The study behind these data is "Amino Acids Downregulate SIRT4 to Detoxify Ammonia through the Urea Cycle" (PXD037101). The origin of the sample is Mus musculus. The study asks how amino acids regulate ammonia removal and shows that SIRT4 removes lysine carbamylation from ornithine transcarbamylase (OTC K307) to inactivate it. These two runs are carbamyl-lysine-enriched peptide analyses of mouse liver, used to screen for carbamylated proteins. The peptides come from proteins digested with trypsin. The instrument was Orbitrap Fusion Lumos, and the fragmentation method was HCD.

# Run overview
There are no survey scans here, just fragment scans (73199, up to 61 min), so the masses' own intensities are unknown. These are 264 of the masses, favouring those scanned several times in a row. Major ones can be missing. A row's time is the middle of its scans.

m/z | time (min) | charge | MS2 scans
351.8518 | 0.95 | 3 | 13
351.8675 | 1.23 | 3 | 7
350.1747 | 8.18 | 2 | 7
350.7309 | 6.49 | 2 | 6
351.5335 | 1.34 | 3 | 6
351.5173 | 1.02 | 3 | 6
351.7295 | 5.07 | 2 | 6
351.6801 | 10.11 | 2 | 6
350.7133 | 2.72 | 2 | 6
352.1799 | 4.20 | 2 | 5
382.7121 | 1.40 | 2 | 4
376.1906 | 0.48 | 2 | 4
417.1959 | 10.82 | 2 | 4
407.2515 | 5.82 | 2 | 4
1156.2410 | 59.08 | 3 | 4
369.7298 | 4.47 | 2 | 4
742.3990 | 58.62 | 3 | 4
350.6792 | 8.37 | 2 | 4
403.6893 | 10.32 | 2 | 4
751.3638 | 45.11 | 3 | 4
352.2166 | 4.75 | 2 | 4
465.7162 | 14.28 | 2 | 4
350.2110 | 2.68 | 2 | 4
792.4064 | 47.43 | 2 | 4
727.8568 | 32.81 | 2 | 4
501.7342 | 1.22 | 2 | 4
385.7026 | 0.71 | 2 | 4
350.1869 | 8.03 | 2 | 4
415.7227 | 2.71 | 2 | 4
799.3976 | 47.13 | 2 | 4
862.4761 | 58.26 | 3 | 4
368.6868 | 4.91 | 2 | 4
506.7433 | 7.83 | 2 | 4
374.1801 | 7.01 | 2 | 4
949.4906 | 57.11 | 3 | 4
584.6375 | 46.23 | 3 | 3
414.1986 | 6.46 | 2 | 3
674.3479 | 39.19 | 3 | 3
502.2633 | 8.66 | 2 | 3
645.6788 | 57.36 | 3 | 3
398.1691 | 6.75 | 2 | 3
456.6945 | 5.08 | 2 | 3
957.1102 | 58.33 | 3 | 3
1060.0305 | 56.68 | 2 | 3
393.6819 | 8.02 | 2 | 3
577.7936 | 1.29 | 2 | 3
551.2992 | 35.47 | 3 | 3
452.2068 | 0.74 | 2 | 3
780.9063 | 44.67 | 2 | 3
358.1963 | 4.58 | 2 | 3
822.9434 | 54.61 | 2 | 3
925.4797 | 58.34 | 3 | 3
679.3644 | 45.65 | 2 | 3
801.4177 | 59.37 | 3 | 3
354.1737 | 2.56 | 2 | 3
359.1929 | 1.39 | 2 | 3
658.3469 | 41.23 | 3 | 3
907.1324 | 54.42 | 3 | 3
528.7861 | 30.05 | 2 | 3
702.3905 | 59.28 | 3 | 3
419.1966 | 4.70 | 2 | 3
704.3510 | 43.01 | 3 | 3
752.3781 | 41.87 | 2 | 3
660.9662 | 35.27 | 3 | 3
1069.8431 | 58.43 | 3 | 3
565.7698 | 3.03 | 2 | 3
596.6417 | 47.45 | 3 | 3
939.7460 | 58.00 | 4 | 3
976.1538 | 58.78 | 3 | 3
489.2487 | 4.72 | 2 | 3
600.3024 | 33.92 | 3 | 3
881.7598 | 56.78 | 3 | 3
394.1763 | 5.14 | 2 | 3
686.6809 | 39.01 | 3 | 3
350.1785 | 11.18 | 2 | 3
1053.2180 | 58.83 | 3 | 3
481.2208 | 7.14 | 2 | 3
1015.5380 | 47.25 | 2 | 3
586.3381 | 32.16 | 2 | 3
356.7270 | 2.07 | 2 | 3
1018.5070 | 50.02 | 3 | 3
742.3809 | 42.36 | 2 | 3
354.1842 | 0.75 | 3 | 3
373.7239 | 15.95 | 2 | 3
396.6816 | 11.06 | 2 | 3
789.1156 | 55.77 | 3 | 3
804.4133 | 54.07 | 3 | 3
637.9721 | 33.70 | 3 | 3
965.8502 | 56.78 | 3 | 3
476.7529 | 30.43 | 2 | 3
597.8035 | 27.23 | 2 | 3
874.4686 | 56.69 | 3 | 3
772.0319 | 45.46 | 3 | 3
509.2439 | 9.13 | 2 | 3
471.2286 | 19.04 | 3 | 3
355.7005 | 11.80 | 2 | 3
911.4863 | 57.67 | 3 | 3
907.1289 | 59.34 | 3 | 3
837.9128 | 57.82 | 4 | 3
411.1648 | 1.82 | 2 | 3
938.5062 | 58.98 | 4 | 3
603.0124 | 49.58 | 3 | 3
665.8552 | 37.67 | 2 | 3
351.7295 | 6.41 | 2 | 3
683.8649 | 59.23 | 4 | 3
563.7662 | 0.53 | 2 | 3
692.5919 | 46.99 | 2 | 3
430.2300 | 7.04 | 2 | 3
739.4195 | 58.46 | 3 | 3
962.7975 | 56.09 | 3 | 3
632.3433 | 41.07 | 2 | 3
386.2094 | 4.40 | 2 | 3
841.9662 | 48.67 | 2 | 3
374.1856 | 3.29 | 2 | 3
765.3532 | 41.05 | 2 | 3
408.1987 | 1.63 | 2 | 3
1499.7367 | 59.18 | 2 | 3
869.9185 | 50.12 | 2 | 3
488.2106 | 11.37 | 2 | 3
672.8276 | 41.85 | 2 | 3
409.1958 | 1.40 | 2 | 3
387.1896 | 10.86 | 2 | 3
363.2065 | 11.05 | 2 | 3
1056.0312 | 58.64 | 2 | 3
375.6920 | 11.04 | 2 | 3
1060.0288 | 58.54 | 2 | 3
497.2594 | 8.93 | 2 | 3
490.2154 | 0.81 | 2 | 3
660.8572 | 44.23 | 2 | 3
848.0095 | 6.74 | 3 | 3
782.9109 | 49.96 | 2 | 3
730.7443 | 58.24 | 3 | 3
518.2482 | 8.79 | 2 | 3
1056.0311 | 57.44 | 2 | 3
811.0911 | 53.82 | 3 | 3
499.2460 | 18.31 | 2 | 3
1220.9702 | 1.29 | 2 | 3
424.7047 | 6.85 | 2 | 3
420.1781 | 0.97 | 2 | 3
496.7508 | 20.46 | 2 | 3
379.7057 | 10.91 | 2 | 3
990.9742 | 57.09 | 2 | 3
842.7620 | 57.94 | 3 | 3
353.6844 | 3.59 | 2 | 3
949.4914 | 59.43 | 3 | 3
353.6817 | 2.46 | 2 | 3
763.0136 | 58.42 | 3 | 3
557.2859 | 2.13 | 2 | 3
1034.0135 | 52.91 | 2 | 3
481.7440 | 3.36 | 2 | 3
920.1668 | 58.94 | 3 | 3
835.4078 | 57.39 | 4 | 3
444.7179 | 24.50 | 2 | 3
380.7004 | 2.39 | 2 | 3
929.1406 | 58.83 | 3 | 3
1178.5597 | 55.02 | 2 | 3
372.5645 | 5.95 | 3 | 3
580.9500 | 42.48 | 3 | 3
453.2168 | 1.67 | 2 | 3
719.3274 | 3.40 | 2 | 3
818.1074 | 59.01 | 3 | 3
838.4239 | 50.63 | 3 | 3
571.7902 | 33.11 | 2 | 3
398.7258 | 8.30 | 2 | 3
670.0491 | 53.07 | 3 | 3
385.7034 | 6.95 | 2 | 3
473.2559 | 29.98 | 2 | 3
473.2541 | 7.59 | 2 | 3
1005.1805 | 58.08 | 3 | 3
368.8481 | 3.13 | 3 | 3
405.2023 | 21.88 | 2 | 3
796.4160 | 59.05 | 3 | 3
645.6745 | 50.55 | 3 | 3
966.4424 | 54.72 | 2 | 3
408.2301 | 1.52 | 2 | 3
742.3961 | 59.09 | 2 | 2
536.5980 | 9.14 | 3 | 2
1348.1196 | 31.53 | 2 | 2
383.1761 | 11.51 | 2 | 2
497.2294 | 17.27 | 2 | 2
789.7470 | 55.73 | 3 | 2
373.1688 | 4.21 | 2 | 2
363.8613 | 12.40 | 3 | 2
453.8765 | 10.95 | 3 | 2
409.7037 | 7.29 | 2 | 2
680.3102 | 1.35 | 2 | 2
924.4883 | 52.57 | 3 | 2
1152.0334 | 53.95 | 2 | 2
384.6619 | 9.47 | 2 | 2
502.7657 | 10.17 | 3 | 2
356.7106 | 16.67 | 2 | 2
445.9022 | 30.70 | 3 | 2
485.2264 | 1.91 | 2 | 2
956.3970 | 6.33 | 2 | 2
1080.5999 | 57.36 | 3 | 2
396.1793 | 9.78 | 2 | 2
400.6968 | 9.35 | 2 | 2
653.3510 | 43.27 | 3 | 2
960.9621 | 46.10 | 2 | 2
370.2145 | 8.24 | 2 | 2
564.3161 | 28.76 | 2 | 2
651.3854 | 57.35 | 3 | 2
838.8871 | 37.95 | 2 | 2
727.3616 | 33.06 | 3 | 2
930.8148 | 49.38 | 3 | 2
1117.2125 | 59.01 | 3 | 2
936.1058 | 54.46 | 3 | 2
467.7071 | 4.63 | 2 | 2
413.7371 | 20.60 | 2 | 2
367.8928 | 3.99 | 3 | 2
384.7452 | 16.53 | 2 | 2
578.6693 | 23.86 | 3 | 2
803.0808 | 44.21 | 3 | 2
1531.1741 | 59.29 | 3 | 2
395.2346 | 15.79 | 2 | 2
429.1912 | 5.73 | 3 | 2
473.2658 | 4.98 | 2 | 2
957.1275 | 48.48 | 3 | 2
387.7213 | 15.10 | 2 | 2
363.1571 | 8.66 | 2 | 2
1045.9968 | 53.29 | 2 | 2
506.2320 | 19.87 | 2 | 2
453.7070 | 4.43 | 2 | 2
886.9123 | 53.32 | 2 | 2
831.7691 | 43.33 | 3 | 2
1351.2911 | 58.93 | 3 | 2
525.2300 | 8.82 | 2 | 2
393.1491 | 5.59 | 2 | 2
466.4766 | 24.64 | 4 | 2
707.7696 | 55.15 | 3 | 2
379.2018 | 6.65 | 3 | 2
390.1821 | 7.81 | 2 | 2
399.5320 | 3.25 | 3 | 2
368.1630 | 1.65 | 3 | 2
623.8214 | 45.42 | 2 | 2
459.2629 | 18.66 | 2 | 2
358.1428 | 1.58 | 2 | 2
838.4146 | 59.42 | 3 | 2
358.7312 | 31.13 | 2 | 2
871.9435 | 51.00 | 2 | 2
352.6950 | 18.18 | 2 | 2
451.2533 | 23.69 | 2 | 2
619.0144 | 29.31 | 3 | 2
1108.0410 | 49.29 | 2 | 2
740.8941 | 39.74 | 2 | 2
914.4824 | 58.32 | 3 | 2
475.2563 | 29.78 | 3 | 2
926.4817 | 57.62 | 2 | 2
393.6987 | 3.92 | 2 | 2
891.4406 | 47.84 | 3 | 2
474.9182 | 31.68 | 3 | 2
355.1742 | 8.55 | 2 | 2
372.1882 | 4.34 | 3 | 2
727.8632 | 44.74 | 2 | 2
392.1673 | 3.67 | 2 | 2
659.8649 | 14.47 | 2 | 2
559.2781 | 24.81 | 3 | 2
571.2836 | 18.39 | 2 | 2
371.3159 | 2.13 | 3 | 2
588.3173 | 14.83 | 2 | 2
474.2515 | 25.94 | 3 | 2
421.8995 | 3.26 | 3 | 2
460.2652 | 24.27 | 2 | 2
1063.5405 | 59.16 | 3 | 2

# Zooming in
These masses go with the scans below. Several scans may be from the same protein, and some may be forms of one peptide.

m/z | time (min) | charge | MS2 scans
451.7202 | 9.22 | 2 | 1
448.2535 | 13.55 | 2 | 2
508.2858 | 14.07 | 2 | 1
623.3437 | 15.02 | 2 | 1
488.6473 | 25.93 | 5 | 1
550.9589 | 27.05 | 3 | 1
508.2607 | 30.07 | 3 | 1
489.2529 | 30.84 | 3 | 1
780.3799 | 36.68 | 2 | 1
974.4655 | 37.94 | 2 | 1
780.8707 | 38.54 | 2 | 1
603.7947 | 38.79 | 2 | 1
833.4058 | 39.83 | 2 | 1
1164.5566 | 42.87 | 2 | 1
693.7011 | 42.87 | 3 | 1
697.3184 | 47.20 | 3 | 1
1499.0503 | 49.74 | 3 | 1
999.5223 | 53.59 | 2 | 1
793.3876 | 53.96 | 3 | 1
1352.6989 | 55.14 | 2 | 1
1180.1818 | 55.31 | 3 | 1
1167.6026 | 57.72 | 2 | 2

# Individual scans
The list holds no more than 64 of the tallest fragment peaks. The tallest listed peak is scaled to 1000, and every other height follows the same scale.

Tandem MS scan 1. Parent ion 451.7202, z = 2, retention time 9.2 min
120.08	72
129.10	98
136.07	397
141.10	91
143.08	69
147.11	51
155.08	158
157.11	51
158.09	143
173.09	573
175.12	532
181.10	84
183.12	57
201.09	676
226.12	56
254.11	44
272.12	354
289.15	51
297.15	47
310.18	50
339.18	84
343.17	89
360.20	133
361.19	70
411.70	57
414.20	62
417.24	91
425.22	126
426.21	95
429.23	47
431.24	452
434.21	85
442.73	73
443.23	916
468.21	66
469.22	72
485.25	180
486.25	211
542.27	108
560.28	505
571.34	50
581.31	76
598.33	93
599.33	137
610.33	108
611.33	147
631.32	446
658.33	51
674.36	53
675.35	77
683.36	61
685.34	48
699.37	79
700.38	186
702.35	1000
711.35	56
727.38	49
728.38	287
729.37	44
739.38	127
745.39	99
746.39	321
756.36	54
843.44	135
Suggested sequence: AEAAEAANR - 99%
Ions assigned:
143.08  AA internal
157.11  y1-H2O
158.09  y1-NH3
173.09  a2
175.12  y1
201.09  b2
254.11  b3-H2O
272.12  b3
360.20  y3
431.24  y4
542.27  y5-H2O
560.28  y5
631.32  y6
702.35  y7

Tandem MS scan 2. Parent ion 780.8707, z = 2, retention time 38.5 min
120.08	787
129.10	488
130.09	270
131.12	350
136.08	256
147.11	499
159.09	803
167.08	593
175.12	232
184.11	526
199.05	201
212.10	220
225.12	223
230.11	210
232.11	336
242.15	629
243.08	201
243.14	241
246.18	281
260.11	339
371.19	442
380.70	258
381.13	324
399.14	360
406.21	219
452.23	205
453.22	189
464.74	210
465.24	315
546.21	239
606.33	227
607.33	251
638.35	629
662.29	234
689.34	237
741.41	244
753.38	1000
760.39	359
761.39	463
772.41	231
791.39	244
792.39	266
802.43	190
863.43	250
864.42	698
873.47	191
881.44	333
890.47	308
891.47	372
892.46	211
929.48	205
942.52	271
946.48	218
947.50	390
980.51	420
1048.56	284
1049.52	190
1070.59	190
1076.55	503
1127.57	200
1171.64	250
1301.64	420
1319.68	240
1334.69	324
Suggested sequence: QMSSFVQN[Deamidated]GSTFVK - 99%
Ions assigned:
120.08  immonium F
129.10  y1-H2O
130.09  y1-NH3
147.11  y1
232.11  a2
243.08  b2-NH3
246.18  y2
260.11  b2
638.35  y6
753.38  y7
863.43  y8-H2O
864.42  y8-NH3
881.44  y8
980.51  y9
1127.57  y10
1301.64  y12

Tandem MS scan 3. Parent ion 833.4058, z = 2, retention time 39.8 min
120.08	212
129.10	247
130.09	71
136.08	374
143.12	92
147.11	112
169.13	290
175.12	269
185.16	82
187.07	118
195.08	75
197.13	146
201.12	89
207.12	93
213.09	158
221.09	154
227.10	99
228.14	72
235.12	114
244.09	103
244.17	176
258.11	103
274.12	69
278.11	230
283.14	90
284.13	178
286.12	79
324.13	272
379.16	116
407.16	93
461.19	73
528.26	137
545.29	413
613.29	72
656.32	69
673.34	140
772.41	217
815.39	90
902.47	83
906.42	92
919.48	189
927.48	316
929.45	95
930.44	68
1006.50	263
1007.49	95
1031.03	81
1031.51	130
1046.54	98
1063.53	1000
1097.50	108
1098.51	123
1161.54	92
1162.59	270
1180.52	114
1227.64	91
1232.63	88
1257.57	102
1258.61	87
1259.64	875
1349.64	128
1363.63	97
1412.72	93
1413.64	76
Suggested sequence: YGGEPVGSFVQPC[Carbamidomethyl]LR - 99%
Ions assigned:
120.08  immonium F
136.08  immonium Y
169.13  PV-CO internal
175.12  y1
187.07  GE internal
197.13  PV internal
221.09  b2
227.10  EP internal
244.09  GGE internal
278.11  b3
284.13  GEP internal
407.16  b4
528.26  y4-NH3
545.29  y4
656.32  y5-NH3
673.34  y5
772.41  y6
902.47  y7-NH3
919.48  y7
1006.50  y8
1063.53  y9
1162.59  y10
1259.64  y11

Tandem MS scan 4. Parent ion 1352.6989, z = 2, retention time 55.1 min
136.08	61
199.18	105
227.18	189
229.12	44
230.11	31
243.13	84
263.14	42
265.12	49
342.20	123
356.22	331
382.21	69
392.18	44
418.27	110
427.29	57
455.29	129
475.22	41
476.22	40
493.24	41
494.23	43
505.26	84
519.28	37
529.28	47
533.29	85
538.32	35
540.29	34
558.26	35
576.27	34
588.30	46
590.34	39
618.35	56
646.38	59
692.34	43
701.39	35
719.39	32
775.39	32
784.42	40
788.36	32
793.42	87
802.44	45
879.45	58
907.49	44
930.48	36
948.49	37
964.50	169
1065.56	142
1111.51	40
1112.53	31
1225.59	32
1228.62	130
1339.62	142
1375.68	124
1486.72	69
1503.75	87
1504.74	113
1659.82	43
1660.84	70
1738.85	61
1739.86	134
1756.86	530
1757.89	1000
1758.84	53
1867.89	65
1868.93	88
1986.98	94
Suggested sequence: ILEVYTTQPGVQFYTGNFLDGTLK - 99%
Ions assigned:
136.08  immonium Y
199.18  a2
227.18  b2
229.12  EV internal
230.11  TQ internal
243.13  LE internal
263.14  VY internal
265.12  YT internal
342.20  LEV internal
356.22  b3
382.21  QPGV internal
392.18  EVY internal
418.27  y4
427.29  a4
455.29  b4
505.26  LEVY internal
529.28  PGVQF internal
533.29  y5
618.35  b5
646.38  y6
692.34  PGVQFY internal
701.39  b6-H2O
719.39  b6
802.44  b7-H2O
907.49  y8
930.48  b8-H2O
948.49  b8
964.50  y9
1065.56  y10
1228.62  y11
1375.68  y12
1486.72  y13-NH3
1503.75  y13
1504.74  y13 13C
1659.82  y15
1660.84  y15 13C
1738.85  y16-H2O
1739.86  y16-NH3
1756.86  y16
1867.89  y17-NH3

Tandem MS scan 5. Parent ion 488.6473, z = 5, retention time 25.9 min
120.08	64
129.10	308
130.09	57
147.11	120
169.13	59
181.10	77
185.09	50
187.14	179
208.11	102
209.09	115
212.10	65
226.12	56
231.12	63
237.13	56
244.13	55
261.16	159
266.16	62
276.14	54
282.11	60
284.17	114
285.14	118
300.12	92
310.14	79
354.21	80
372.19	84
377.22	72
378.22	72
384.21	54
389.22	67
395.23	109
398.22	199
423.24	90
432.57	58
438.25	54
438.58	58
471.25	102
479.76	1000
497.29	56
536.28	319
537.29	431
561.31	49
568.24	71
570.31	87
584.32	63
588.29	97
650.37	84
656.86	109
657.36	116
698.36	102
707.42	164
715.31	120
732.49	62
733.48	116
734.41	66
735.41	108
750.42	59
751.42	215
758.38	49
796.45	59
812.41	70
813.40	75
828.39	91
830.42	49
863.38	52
Suggested sequence: LFHVSEDPSDPNEKHPNLVHK - 90%
Ions assigned:
120.08  immonium F
129.10  y1-H2O
130.09  y1-NH3
147.11  y1
261.16  b2
266.16  y2-H2O
284.17  y2
354.21  y6 2+
398.22  b3
438.25  y11 3+
438.58  y11 3+ 13C
497.29  b4
584.32  b5
656.86  y11 2+
657.36  y11 2+ 13C
707.42  y6
828.39  b7

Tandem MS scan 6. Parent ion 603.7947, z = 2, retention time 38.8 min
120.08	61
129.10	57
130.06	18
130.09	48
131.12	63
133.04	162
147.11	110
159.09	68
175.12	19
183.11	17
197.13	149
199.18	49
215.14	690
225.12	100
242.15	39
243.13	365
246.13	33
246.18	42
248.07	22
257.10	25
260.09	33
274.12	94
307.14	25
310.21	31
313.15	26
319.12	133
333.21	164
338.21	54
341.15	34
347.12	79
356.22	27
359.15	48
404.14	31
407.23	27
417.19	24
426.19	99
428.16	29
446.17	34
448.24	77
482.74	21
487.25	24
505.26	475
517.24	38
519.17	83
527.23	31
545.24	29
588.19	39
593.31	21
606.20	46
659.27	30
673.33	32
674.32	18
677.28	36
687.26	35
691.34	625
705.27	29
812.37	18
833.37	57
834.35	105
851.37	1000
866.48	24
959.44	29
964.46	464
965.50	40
Suggested sequence: ELIC[Carbamidomethyl]WGDSVK - 99%
Ions assigned:
129.10  y1-H2O
130.09  y1-NH3
133.04  immonium C(cam)
147.11  y1
159.09  immonium W
215.14  a2
225.12  b2-H2O
243.13  b2
246.13  IC[Carbamidomethyl]-CO internal
246.18  y2
260.09  GDS internal
274.12  IC[Carbamidomethyl] internal
319.12  C[Carbamidomethyl]W-CO internal
333.21  y3
338.21  b3-H2O
347.12  C[Carbamidomethyl]W internal
356.22  b3
404.14  C[Carbamidomethyl]WG internal
417.19  y7-H2O 2+
426.19  y7 2+
446.17  WGDS internal
448.24  y4
482.74  y8 2+
487.25  y5-H2O
505.26  y5
519.17  C[Carbamidomethyl]WGD internal
673.33  y6-H2O
674.32  y6-NH3
691.34  y6
833.37  y7-H2O
834.35  y7-NH3
851.37  y7
964.46  y8

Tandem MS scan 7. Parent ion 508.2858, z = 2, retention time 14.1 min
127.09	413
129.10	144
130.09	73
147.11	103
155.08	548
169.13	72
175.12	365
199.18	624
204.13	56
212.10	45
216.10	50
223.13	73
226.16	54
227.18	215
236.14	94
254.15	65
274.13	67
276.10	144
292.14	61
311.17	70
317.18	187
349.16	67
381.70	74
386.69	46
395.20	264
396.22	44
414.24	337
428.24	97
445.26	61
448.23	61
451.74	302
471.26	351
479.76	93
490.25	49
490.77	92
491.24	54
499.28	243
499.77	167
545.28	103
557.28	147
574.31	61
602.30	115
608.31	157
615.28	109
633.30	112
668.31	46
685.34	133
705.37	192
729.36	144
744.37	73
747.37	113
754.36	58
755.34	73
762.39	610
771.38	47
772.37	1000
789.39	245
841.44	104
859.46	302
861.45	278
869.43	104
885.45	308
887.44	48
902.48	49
Suggested sequence: LLSQENRR - 98%
Ions assigned:
175.12  y1
199.18  a2
216.10  SQ internal
227.18  b2
386.69  y6-NH3 2+
395.20  y6 2+
428.24  y3-NH3
445.26  y3
451.74  y7 2+
499.28  p-H2O 2+
499.77  p-NH3 2+
557.28  y4-NH3
574.31  y4
685.34  y5-NH3
771.38  y6-H2O
772.37  y6-NH3
789.39  y6
841.44  b7
885.45  y7-NH3
902.48  y7

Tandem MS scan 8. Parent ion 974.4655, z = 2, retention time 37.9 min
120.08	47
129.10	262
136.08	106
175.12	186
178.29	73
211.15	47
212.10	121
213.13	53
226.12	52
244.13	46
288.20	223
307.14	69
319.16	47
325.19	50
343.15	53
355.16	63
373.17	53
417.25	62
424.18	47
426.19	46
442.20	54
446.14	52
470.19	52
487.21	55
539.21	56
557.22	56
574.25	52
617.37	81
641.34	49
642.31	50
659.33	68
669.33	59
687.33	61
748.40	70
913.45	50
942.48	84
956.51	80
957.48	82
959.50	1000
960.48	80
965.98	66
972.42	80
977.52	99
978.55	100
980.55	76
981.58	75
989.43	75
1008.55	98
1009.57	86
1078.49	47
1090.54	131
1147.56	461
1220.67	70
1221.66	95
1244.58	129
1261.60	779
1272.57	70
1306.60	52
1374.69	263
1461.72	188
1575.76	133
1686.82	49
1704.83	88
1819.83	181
Suggested sequence: KDENSINGMPNMTVELR - 99%
Ions assigned:
175.12  y1
212.10  PN internal
226.12  b2-H2O
244.13  b2
288.20  y2
343.15  MPN internal
355.16  b3-H2O
373.17  b3
417.25  y3
470.19  b4-NH3
487.21  b4
557.22  b5-NH3
574.25  b5
617.37  y5
659.33  a6
669.33  b6-H2O
687.33  b6
748.40  y6
942.48  y8-NH3
959.50  y8
972.42  b9-NH3
989.43  b9
1090.54  y9
1147.56  y10
1244.58  y11-NH3
1261.60  y11
1374.69  y12
1461.72  y13
1575.76  y14
1686.82  y15-H2O
1704.83  y15
1819.83  y16

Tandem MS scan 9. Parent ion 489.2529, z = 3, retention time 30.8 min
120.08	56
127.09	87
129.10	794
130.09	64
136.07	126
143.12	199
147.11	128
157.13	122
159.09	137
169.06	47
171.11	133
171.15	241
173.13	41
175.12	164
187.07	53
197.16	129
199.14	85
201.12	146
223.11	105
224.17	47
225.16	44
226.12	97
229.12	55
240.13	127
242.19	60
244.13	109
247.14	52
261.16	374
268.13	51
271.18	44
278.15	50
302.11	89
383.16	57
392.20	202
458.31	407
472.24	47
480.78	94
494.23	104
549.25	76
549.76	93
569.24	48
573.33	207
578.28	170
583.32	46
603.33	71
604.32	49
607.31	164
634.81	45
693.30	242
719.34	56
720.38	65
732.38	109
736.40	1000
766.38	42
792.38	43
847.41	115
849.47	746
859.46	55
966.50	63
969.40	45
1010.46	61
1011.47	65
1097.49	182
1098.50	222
Suggested sequence: VVAVSYDEWNRK - 98%
Ions assigned:
129.10  y1-H2O
130.09  y1-NH3
136.07  immonium Y
147.11  y1
159.09  immonium W
171.15  a2
199.14  b2
242.19  a3
549.25  y8 2+
549.76  y8 2+ 13C
603.33  y4
732.38  y5
847.41  y6
1010.46  y7
1011.47  y7 13C
1097.49  y8
1098.50  y8 13C

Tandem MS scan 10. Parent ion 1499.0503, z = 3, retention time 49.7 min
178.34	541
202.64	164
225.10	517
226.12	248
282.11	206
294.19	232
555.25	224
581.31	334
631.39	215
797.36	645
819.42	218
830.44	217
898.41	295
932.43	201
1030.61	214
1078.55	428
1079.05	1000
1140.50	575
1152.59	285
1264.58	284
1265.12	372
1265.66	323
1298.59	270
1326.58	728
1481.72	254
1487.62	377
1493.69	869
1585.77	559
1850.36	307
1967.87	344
Suggested sequence: HSGLC[Carbamidomethyl]LETQNWPDSVNQPQFPPALLRPGEEYN[Deamidated]HTTWFK - 50%; HSGLC[Carbamidomethyl]LETQNWPDSVNQPQFPPALLRPGEEYNHTTWFK picked at isotope +1 - 25%; HSGLC[Carbamidomethyl]LETQNWPDSVNQPQ[Deamidated]FPPALLRPGEEYNHTTWFK - 5%; HSGLC[Carbamidomethyl]LETQNWPDSVN[Deamidated]QPQFPPALLRPGEEYNHTTWFK - 5%
The extra dalton could be deamidation or an isotope peak.
Ions assigned for the leading candidate:
225.10  b2
282.11  b3
294.19  y2
581.31  y4
797.36  b7
819.42  y6
898.41  b8
1079.05  y18 2+
1140.50  b10
1152.59  y19 2+
1265.12  y21 2+
1326.58  b11

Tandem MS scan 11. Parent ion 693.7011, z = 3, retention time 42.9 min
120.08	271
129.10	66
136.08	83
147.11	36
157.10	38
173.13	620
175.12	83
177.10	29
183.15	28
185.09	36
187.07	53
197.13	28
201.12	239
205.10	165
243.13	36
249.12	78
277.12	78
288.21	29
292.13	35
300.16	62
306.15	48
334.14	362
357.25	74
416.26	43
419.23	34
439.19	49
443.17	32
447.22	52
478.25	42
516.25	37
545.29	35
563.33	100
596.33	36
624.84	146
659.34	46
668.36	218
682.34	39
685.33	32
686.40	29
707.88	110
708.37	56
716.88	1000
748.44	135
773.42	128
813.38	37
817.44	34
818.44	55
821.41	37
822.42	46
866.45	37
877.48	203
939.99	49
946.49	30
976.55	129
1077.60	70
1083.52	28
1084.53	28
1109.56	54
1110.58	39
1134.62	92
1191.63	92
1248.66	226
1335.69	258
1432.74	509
Suggested sequence: TVFGELPSGGGTVEK[Carbamidomethyl]FQLR - 90%
Ions assigned:
120.08  immonium F
157.10  PS-CO internal
173.13  a2
175.12  y1
177.10  FG-CO internal
185.09  PS internal
187.07  GE internal
201.12  b2
205.10  FG internal
243.13  EL internal
288.21  y2
300.16  GEL internal
334.14  FGE internal
416.26  y3
447.22  FGEL internal
516.25  b5-H2O
563.33  y4
596.33  y10 2+
624.84  y11 2+
659.34  y12-H2O 2+
668.36  y12 2+
707.88  y13-H2O 2+
708.37  y13-NH3 2+
716.88  y13 2+
748.44  y5
773.42  y14 2+
866.45  y16 2+
877.48  y6
939.99  y17 2+
976.55  y7
1077.60  y8
1134.62  y9
1191.63  y10
1248.66  y11
1335.69  y12
1432.74  y13

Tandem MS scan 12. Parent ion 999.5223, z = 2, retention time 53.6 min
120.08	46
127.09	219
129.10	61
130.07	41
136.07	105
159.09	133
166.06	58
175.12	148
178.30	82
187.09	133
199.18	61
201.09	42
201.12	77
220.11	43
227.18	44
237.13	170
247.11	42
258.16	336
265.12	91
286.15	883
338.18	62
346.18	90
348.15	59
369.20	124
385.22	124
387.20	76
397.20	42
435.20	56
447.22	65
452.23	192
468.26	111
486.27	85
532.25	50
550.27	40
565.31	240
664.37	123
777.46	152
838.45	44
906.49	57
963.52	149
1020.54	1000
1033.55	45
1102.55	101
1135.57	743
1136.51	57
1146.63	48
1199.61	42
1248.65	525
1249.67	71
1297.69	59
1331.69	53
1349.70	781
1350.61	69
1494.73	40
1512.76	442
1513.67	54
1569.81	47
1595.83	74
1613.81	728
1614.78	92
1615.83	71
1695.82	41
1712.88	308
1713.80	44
Suggested sequence: VWVTYTLDGGELVINYR - 99%
Ions assigned:
136.07  immonium Y
159.09  immonium W
175.12  y1
201.12  VT internal
247.11  TY-H2O internal
258.16  a2
265.12  TY internal
286.15  b2
338.18  y2
385.22  b3
387.20  WVT internal
435.20  y3-NH3
452.23  y3
468.26  b4-H2O
486.27  b4
565.31  y4
664.37  y5
777.46  y6
906.49  y7
963.52  y8
1020.54  y9
1135.57  y10
1248.65  y11
1331.69  y12-H2O
1349.70  y12
1494.73  y13-H2O
1512.76  y13
1595.83  y14-H2O
1613.81  y14
1712.88  y15

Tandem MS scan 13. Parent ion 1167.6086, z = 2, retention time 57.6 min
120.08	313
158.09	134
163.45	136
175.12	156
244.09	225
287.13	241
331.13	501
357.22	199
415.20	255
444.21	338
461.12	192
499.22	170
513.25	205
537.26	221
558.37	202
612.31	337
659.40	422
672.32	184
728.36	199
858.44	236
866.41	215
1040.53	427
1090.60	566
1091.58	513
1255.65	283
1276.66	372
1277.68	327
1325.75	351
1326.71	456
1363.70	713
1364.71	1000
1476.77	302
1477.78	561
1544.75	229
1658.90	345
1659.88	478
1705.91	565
Suggested sequence: SDQLSVDIISWGC[Carbamidomethyl]TITALQVK - 90%
Ions assigned:
331.13  b3
357.22  y3-NH3
444.21  b4
558.37  y5
612.31  b6-H2O
659.40  y6
858.44  b8
1040.53  b10-H2O
1090.60  y10
1276.66  y11
1363.70  y12
1364.71  y12 13C
1476.77  y13

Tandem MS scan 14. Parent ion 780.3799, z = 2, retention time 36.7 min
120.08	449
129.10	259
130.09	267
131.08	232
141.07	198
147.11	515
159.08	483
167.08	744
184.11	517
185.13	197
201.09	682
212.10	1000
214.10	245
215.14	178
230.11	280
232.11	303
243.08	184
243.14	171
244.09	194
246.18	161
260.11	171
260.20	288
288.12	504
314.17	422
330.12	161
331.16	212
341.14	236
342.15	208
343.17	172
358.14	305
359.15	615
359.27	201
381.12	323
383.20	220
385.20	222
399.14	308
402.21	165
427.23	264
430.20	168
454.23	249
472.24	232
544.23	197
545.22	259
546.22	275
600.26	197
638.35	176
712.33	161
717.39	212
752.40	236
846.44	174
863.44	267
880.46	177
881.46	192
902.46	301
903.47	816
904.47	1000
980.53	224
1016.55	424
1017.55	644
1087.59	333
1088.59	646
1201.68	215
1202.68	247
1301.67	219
Against scan 2, the neutral mass is about 0.98 Da lighter. The peaks in common include scan 2's b2, y1, y2 and y6. Moved by the same mass: scan 2's y7 to 752.40, y8 to 880.46.
Suggested sequence: QMSSFVQNGSTFVK - 90%
Ions assigned:
120.08  immonium F
129.10  y1-H2O
130.09  y1-NH3
147.11  y1
232.11  a2
243.08  b2-NH3
246.18  y2
260.11  b2
330.12  b3-NH3
638.35  y6
752.40  y7
863.44  y8-NH3
880.46  y8
881.46  y8 13C
Probable co-eluting peptide: ASAELALGENNEVLK (2+), giving b2 159.08, b3 230.11, y2 260.20, b4 359.15, y3 359.27, y8 902.46

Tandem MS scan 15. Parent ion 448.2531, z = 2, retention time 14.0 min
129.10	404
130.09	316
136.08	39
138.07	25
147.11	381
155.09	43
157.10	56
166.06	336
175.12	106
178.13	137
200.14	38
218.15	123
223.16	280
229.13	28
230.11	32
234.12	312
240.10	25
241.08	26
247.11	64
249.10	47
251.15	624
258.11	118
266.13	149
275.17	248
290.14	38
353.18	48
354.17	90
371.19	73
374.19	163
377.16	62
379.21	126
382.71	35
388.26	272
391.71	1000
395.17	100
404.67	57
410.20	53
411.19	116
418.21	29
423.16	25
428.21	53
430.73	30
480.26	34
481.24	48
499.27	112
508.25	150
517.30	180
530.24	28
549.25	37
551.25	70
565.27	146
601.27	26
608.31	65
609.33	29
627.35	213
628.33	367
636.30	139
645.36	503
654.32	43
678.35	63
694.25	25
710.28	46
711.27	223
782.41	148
Suggested sequence: LHQELGAK - 99%
Ions assigned:
129.10  y1-H2O
130.09  y1-NH3
147.11  y1
200.14  y2-H2O
218.15  y2
223.16  a2
240.10  QE-H2O internal
251.15  b2
258.11  QE internal
266.13  HQ internal
275.17  y3
353.18  QEL-H2O internal
371.19  QEL internal
377.16  HQE-H2O internal
379.21  b3
382.71  y7-H2O 2+
388.26  y4
391.71  y7 2+
395.17  HQE internal
428.21  QELG internal
480.26  a4
508.25  b4
517.30  y5
627.35  y6-H2O
628.33  y6-NH3
645.36  y6
678.35  b6
782.41  y7

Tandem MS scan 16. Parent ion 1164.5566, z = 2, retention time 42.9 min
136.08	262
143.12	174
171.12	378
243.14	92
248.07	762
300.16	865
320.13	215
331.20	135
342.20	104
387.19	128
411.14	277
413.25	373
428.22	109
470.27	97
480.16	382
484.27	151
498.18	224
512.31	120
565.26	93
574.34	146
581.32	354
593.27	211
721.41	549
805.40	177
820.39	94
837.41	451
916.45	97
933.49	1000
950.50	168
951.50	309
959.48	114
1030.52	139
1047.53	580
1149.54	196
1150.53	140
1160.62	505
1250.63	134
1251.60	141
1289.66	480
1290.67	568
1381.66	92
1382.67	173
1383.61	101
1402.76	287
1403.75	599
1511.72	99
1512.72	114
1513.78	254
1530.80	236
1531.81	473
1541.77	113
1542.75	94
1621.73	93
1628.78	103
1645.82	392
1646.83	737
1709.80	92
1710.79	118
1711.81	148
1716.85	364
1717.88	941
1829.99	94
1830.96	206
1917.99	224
Suggested sequence: SC[Carbamidomethyl]YSLADQLELNPDFSRPSK picked at isotope +1 - 98%
Ions assigned:
136.08  immonium Y
248.07  b2
300.16  LAD internal
331.20  y3
387.19  SLAD internal
411.14  b3
428.22  LADQ internal
470.27  y4-NH3
480.16  b4-H2O
498.18  b4
574.34  y5
721.41  y6
916.45  y8-NH3
933.49  y8
950.50  y17-NH3 2+
1030.52  y9-NH3
1047.53  y9
1160.62  y10
1289.66  y11
1290.67  y11 13C
1402.76  y12
1403.75  y12 13C
1513.78  y13-NH3
1530.80  y13
1531.81  y13 13C
1628.78  y14-NH3
1645.82  y14
1646.83  y14 13C
1716.85  y15
1829.99  y16

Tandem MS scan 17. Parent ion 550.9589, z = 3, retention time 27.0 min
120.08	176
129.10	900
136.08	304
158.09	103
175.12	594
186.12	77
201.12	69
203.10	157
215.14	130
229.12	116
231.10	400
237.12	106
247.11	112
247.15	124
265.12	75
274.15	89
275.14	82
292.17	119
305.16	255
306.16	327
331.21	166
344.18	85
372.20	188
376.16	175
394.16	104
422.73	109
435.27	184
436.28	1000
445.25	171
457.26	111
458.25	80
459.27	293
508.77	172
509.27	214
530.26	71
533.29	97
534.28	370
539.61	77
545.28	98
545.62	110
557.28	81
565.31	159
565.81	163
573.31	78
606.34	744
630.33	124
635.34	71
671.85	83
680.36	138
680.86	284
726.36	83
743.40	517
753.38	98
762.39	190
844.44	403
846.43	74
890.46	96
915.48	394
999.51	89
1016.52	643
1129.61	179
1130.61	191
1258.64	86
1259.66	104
Suggested sequence: KYTEITATHFQGVR - 99%
Ions assigned:
120.08  immonium F
136.08  immonium Y
158.09  y1-NH3
175.12  y1
203.10  TE-CO internal
215.14  IT internal
231.10  TE internal
237.12  YT-CO internal
247.11  YT-H2O internal
265.12  YT internal
274.15  b2-H2O
275.14  b2-NH3
292.17  b2
331.21  y3
344.18  TEI internal
372.20  y6 2+
394.16  YTE internal
422.73  y7 2+
458.25  y8 2+
459.27  y4
508.77  y9 2+
509.27  y9 2+ 13C
545.28  p-NH3 3+
545.62  p-NH3 3+ 13C
565.31  y10 2+
565.81  y10 2+ 13C
606.34  y5
635.34  b5
680.36  y12 2+
726.36  y6-NH3
743.40  y6
753.38  y13-NH3 2+
844.44  y7
890.46  b8-H2O
915.48  y8
999.51  y9-NH3
1016.52  y9
1129.61  y10
1130.61  y10 13C
1258.64  y11
1259.66  y11 13C

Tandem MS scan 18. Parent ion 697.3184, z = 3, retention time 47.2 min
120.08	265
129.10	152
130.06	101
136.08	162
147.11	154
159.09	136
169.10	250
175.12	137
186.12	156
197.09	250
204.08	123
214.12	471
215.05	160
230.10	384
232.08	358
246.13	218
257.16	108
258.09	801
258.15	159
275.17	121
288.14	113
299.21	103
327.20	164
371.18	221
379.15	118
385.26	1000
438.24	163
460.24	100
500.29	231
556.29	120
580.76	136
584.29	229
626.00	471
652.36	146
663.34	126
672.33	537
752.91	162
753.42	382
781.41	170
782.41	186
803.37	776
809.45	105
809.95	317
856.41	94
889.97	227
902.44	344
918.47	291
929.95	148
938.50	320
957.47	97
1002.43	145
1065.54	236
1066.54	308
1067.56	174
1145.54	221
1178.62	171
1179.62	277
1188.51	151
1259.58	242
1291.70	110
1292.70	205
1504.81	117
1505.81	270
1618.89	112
Suggested sequence: AC[Carbamidomethyl]FLMAHNGWVMGDDPLR - 99%
Ions assigned:
120.08  immonium F
159.09  immonium W
175.12  y1
204.08  a2
232.08  b2
379.15  b3
385.26  y3
500.29  y4
672.33  y6
803.37  y7
856.41  y15 2+
902.44  y8
929.95  y16 2+
1002.43  b9
1145.54  y10
1188.51  b10
1259.58  y11
Probable co-eluting peptide: VNPC[Carbamidomethyl]IGGVILFHETLYQK (3+), giving y1 147.11, b2 214.12, y2 275.17, y3 438.24, b5 584.29, y5 652.36, y6 781.41, y7 918.47, y8 1065.54, y9 1178.62, y10 1291.70

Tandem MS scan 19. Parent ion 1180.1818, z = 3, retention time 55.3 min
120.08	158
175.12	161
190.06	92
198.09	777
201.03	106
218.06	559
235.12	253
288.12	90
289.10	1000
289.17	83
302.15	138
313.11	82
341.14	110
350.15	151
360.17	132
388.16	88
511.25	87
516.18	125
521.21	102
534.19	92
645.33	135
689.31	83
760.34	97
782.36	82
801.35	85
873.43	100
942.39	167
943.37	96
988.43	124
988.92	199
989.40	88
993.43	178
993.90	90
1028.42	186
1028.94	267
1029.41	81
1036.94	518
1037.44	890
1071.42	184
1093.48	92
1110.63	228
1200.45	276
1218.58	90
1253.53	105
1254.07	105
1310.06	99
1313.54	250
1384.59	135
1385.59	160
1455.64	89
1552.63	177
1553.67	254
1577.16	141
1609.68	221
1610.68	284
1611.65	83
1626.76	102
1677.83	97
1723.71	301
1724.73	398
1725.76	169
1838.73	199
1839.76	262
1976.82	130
Suggested sequence: GC[Carbamidomethyl]AVDMDTALATFIPHDNGPAAIEEC[Carbamidomethyl]C[Carbamidomethyl]NWFR - 99%
Ions assigned:
120.08  immonium F
175.12  y1
190.06  a2
218.06  b2
288.12  DTA internal
289.10  b3
350.15  PHD internal
360.17  a4
388.16  b4
521.21  PHDNG internal
942.39  y6
988.43  y16 2+
1028.42  y17-NH3 2+
1036.94  y17 2+
1037.44  y17 2+ 13C
1071.42  y7
1093.48  y18 2+
1200.45  y8
1313.54  y9
1384.59  y10
1385.59  y10 13C
1455.64  y11
1609.68  y13
1610.68  y13 13C
1723.71  y14
1838.73  y15

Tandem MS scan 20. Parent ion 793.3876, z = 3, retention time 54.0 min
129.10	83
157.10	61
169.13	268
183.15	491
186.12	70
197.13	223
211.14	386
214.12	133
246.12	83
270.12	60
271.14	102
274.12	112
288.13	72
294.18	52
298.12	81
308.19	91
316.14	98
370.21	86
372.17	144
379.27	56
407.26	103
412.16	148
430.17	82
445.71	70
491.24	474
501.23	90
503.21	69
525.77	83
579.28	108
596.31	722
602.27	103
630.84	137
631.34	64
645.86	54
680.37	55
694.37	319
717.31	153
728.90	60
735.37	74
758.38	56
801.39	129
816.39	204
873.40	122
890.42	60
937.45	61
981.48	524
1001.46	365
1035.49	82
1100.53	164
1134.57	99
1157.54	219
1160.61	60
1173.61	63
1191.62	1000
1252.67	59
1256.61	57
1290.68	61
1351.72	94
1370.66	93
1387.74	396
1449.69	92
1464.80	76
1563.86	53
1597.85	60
Suggested sequence: EWNILC[Carbamidomethyl]ITDVVYNHTATNSK - 90%
Ions assigned:
288.13  a2
298.12  b2-H2O
412.16  b3-H2O
430.17  b3
758.38  y7
1035.49  y9
1134.57  y10
1449.69  y13

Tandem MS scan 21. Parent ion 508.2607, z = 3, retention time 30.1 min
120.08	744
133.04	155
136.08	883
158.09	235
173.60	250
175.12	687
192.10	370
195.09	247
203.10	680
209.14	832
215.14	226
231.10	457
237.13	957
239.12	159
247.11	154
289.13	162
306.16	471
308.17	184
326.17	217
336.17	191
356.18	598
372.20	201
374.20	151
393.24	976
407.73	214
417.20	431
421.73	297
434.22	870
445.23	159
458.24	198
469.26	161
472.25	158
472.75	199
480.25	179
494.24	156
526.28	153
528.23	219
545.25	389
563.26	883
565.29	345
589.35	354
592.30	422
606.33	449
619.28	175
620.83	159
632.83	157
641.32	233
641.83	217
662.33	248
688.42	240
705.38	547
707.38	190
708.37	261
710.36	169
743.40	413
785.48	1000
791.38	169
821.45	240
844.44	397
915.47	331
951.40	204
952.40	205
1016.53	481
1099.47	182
Compared with scan 17, the neutral mass is about 128.09 Da lighter. Shared peaks include that scan's y1, y5, y6, y6 2+, y7, y8, y8 2+ and y9.
Suggested sequence: YTEITATHFQGVR - 99%
Ions assigned:
120.08  immonium F
136.08  immonium Y
158.09  y1-NH3
175.12  y1
247.11  b2-H2O
372.20  y6 2+
445.23  TEIT internal
458.24  y8 2+
606.33  y5
620.83  y11-H2O 2+
743.40  y6
844.44  y7
915.47  y8
1016.53  y9

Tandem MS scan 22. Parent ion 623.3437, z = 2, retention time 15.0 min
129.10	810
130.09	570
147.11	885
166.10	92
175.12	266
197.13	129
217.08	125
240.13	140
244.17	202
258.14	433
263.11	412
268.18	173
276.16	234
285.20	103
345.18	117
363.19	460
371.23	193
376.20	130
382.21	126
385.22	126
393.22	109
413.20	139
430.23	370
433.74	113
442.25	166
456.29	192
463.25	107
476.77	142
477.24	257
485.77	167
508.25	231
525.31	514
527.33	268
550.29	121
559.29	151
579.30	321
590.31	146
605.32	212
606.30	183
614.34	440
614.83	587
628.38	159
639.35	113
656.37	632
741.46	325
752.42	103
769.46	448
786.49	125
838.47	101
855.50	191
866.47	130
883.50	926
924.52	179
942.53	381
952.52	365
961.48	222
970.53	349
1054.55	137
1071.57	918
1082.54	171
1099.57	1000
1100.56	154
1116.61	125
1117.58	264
Suggested sequence: KRLEELNSEK - 99%
Ions assigned:
129.10  y1-H2O
130.09  y1-NH3
147.11  y1
217.08  SE internal
258.14  y2-H2O
268.18  b2-NH3
276.16  y2
285.20  b2
345.18  y3-H2O
363.19  y3
385.22  b6 2+
433.74  b7-NH3 2+
442.25  b7 2+
476.77  b8-H2O 2+
485.77  b8 2+
527.33  b4
550.29  b9 2+
559.29  y9 2+
590.31  y5
614.34  p-H2O 2+
614.83  p-NH3 2+
628.38  a5
639.35  b5-NH3
656.37  b5
741.46  a6
752.42  b6-NH3
769.46  b6
855.50  a7
866.47  b7-NH3
883.50  b7
942.53  a8
952.52  b8-H2O
961.48  y8
970.53  b8
1071.57  a9
1082.54  b9-NH3
1099.57  b9
1100.56  y9-NH3
1117.58  y9

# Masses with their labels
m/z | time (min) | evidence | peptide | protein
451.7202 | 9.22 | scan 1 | AEAAEAANR | Gbp2 (or a close relative)
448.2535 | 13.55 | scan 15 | LHQELGAK | Agl
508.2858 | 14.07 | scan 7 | LLSQENRR | Agl
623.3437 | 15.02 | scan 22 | KRLEELNSEK | Agl
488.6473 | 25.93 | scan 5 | LFHVSEDPSDPNEKHPNLVHK | Agl
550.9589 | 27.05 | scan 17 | KYTEITATHFQGVR | Agl
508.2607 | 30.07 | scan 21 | YTEITATHFQGVR | Agl
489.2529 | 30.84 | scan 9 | VVAVSYDEWNRK | Agl
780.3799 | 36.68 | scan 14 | QMSSFVQNGSTFVK | Agl
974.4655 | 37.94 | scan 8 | KDENSINGMPNMTVELR | Agl
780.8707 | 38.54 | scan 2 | QMSSFVQN[Deamidated]GSTFVK | Agl
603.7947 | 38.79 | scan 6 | ELIC[Carbamidomethyl]WGDSVK | Agl
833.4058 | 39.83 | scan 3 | YGGEPVGSFVQPC[Carbamidomethyl]LR | Agl
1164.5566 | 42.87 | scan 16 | SC[Carbamidomethyl]YSLADQLELNPDFSRPSK picked at isotope +1 | Agl
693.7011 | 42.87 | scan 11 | TVFGELPSGGGTVEK[Carbamidomethyl]FQLR | Galm
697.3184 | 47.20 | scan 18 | AC[Carbamidomethyl]FLMAHNGWVMGDDPLR | Agl
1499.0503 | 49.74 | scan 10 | HSGLC[Carbamidomethyl]LETQNWPDSVNQPQFPPALLRPGEEYN[Deamidated]HTTWFK (uncertain) | Galm
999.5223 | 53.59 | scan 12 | VWVTYTLDGGELVINYR | Galm
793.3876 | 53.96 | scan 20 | EWNILC[Carbamidomethyl]ITDVVYNHTATNSK | Agl
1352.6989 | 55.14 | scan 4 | ILEVYTTQPGVQFYTGNFLDGTLK | Galm
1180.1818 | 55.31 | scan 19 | GC[Carbamidomethyl]AVDMDTALATFIPHDNGPAAIEEC[Carbamidomethyl]C[Carbamidomethyl]NWFR | Agl
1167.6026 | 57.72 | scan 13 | SDQLSVDIISWGC[Carbamidomethyl]TITALQVK | Galm

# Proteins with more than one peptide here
- Scans 2, 3, 5, 6, 7, 8, 9, 14, 15, 16, 17, 18, 19, 20, 21 and 22: 15 peptides of Glycogen debranching enzyme (Agl, F8VPN4). These scans cover residues 171-190, 207-226, 316-323, 345-385, 452-469, 483-492, 511-524, 596-610, 708-715, 791-807, 1025-1038, 1319-1330 and 1338-1358 of its 1532 residues.
- Scans 4, 10, 11, 12 and 13: 5 peptides of Galactose mutarotase (Galm, Q8K157). These scans cover residues 7-46, 146-162, 268-291 and 301-338 of its 342 residues.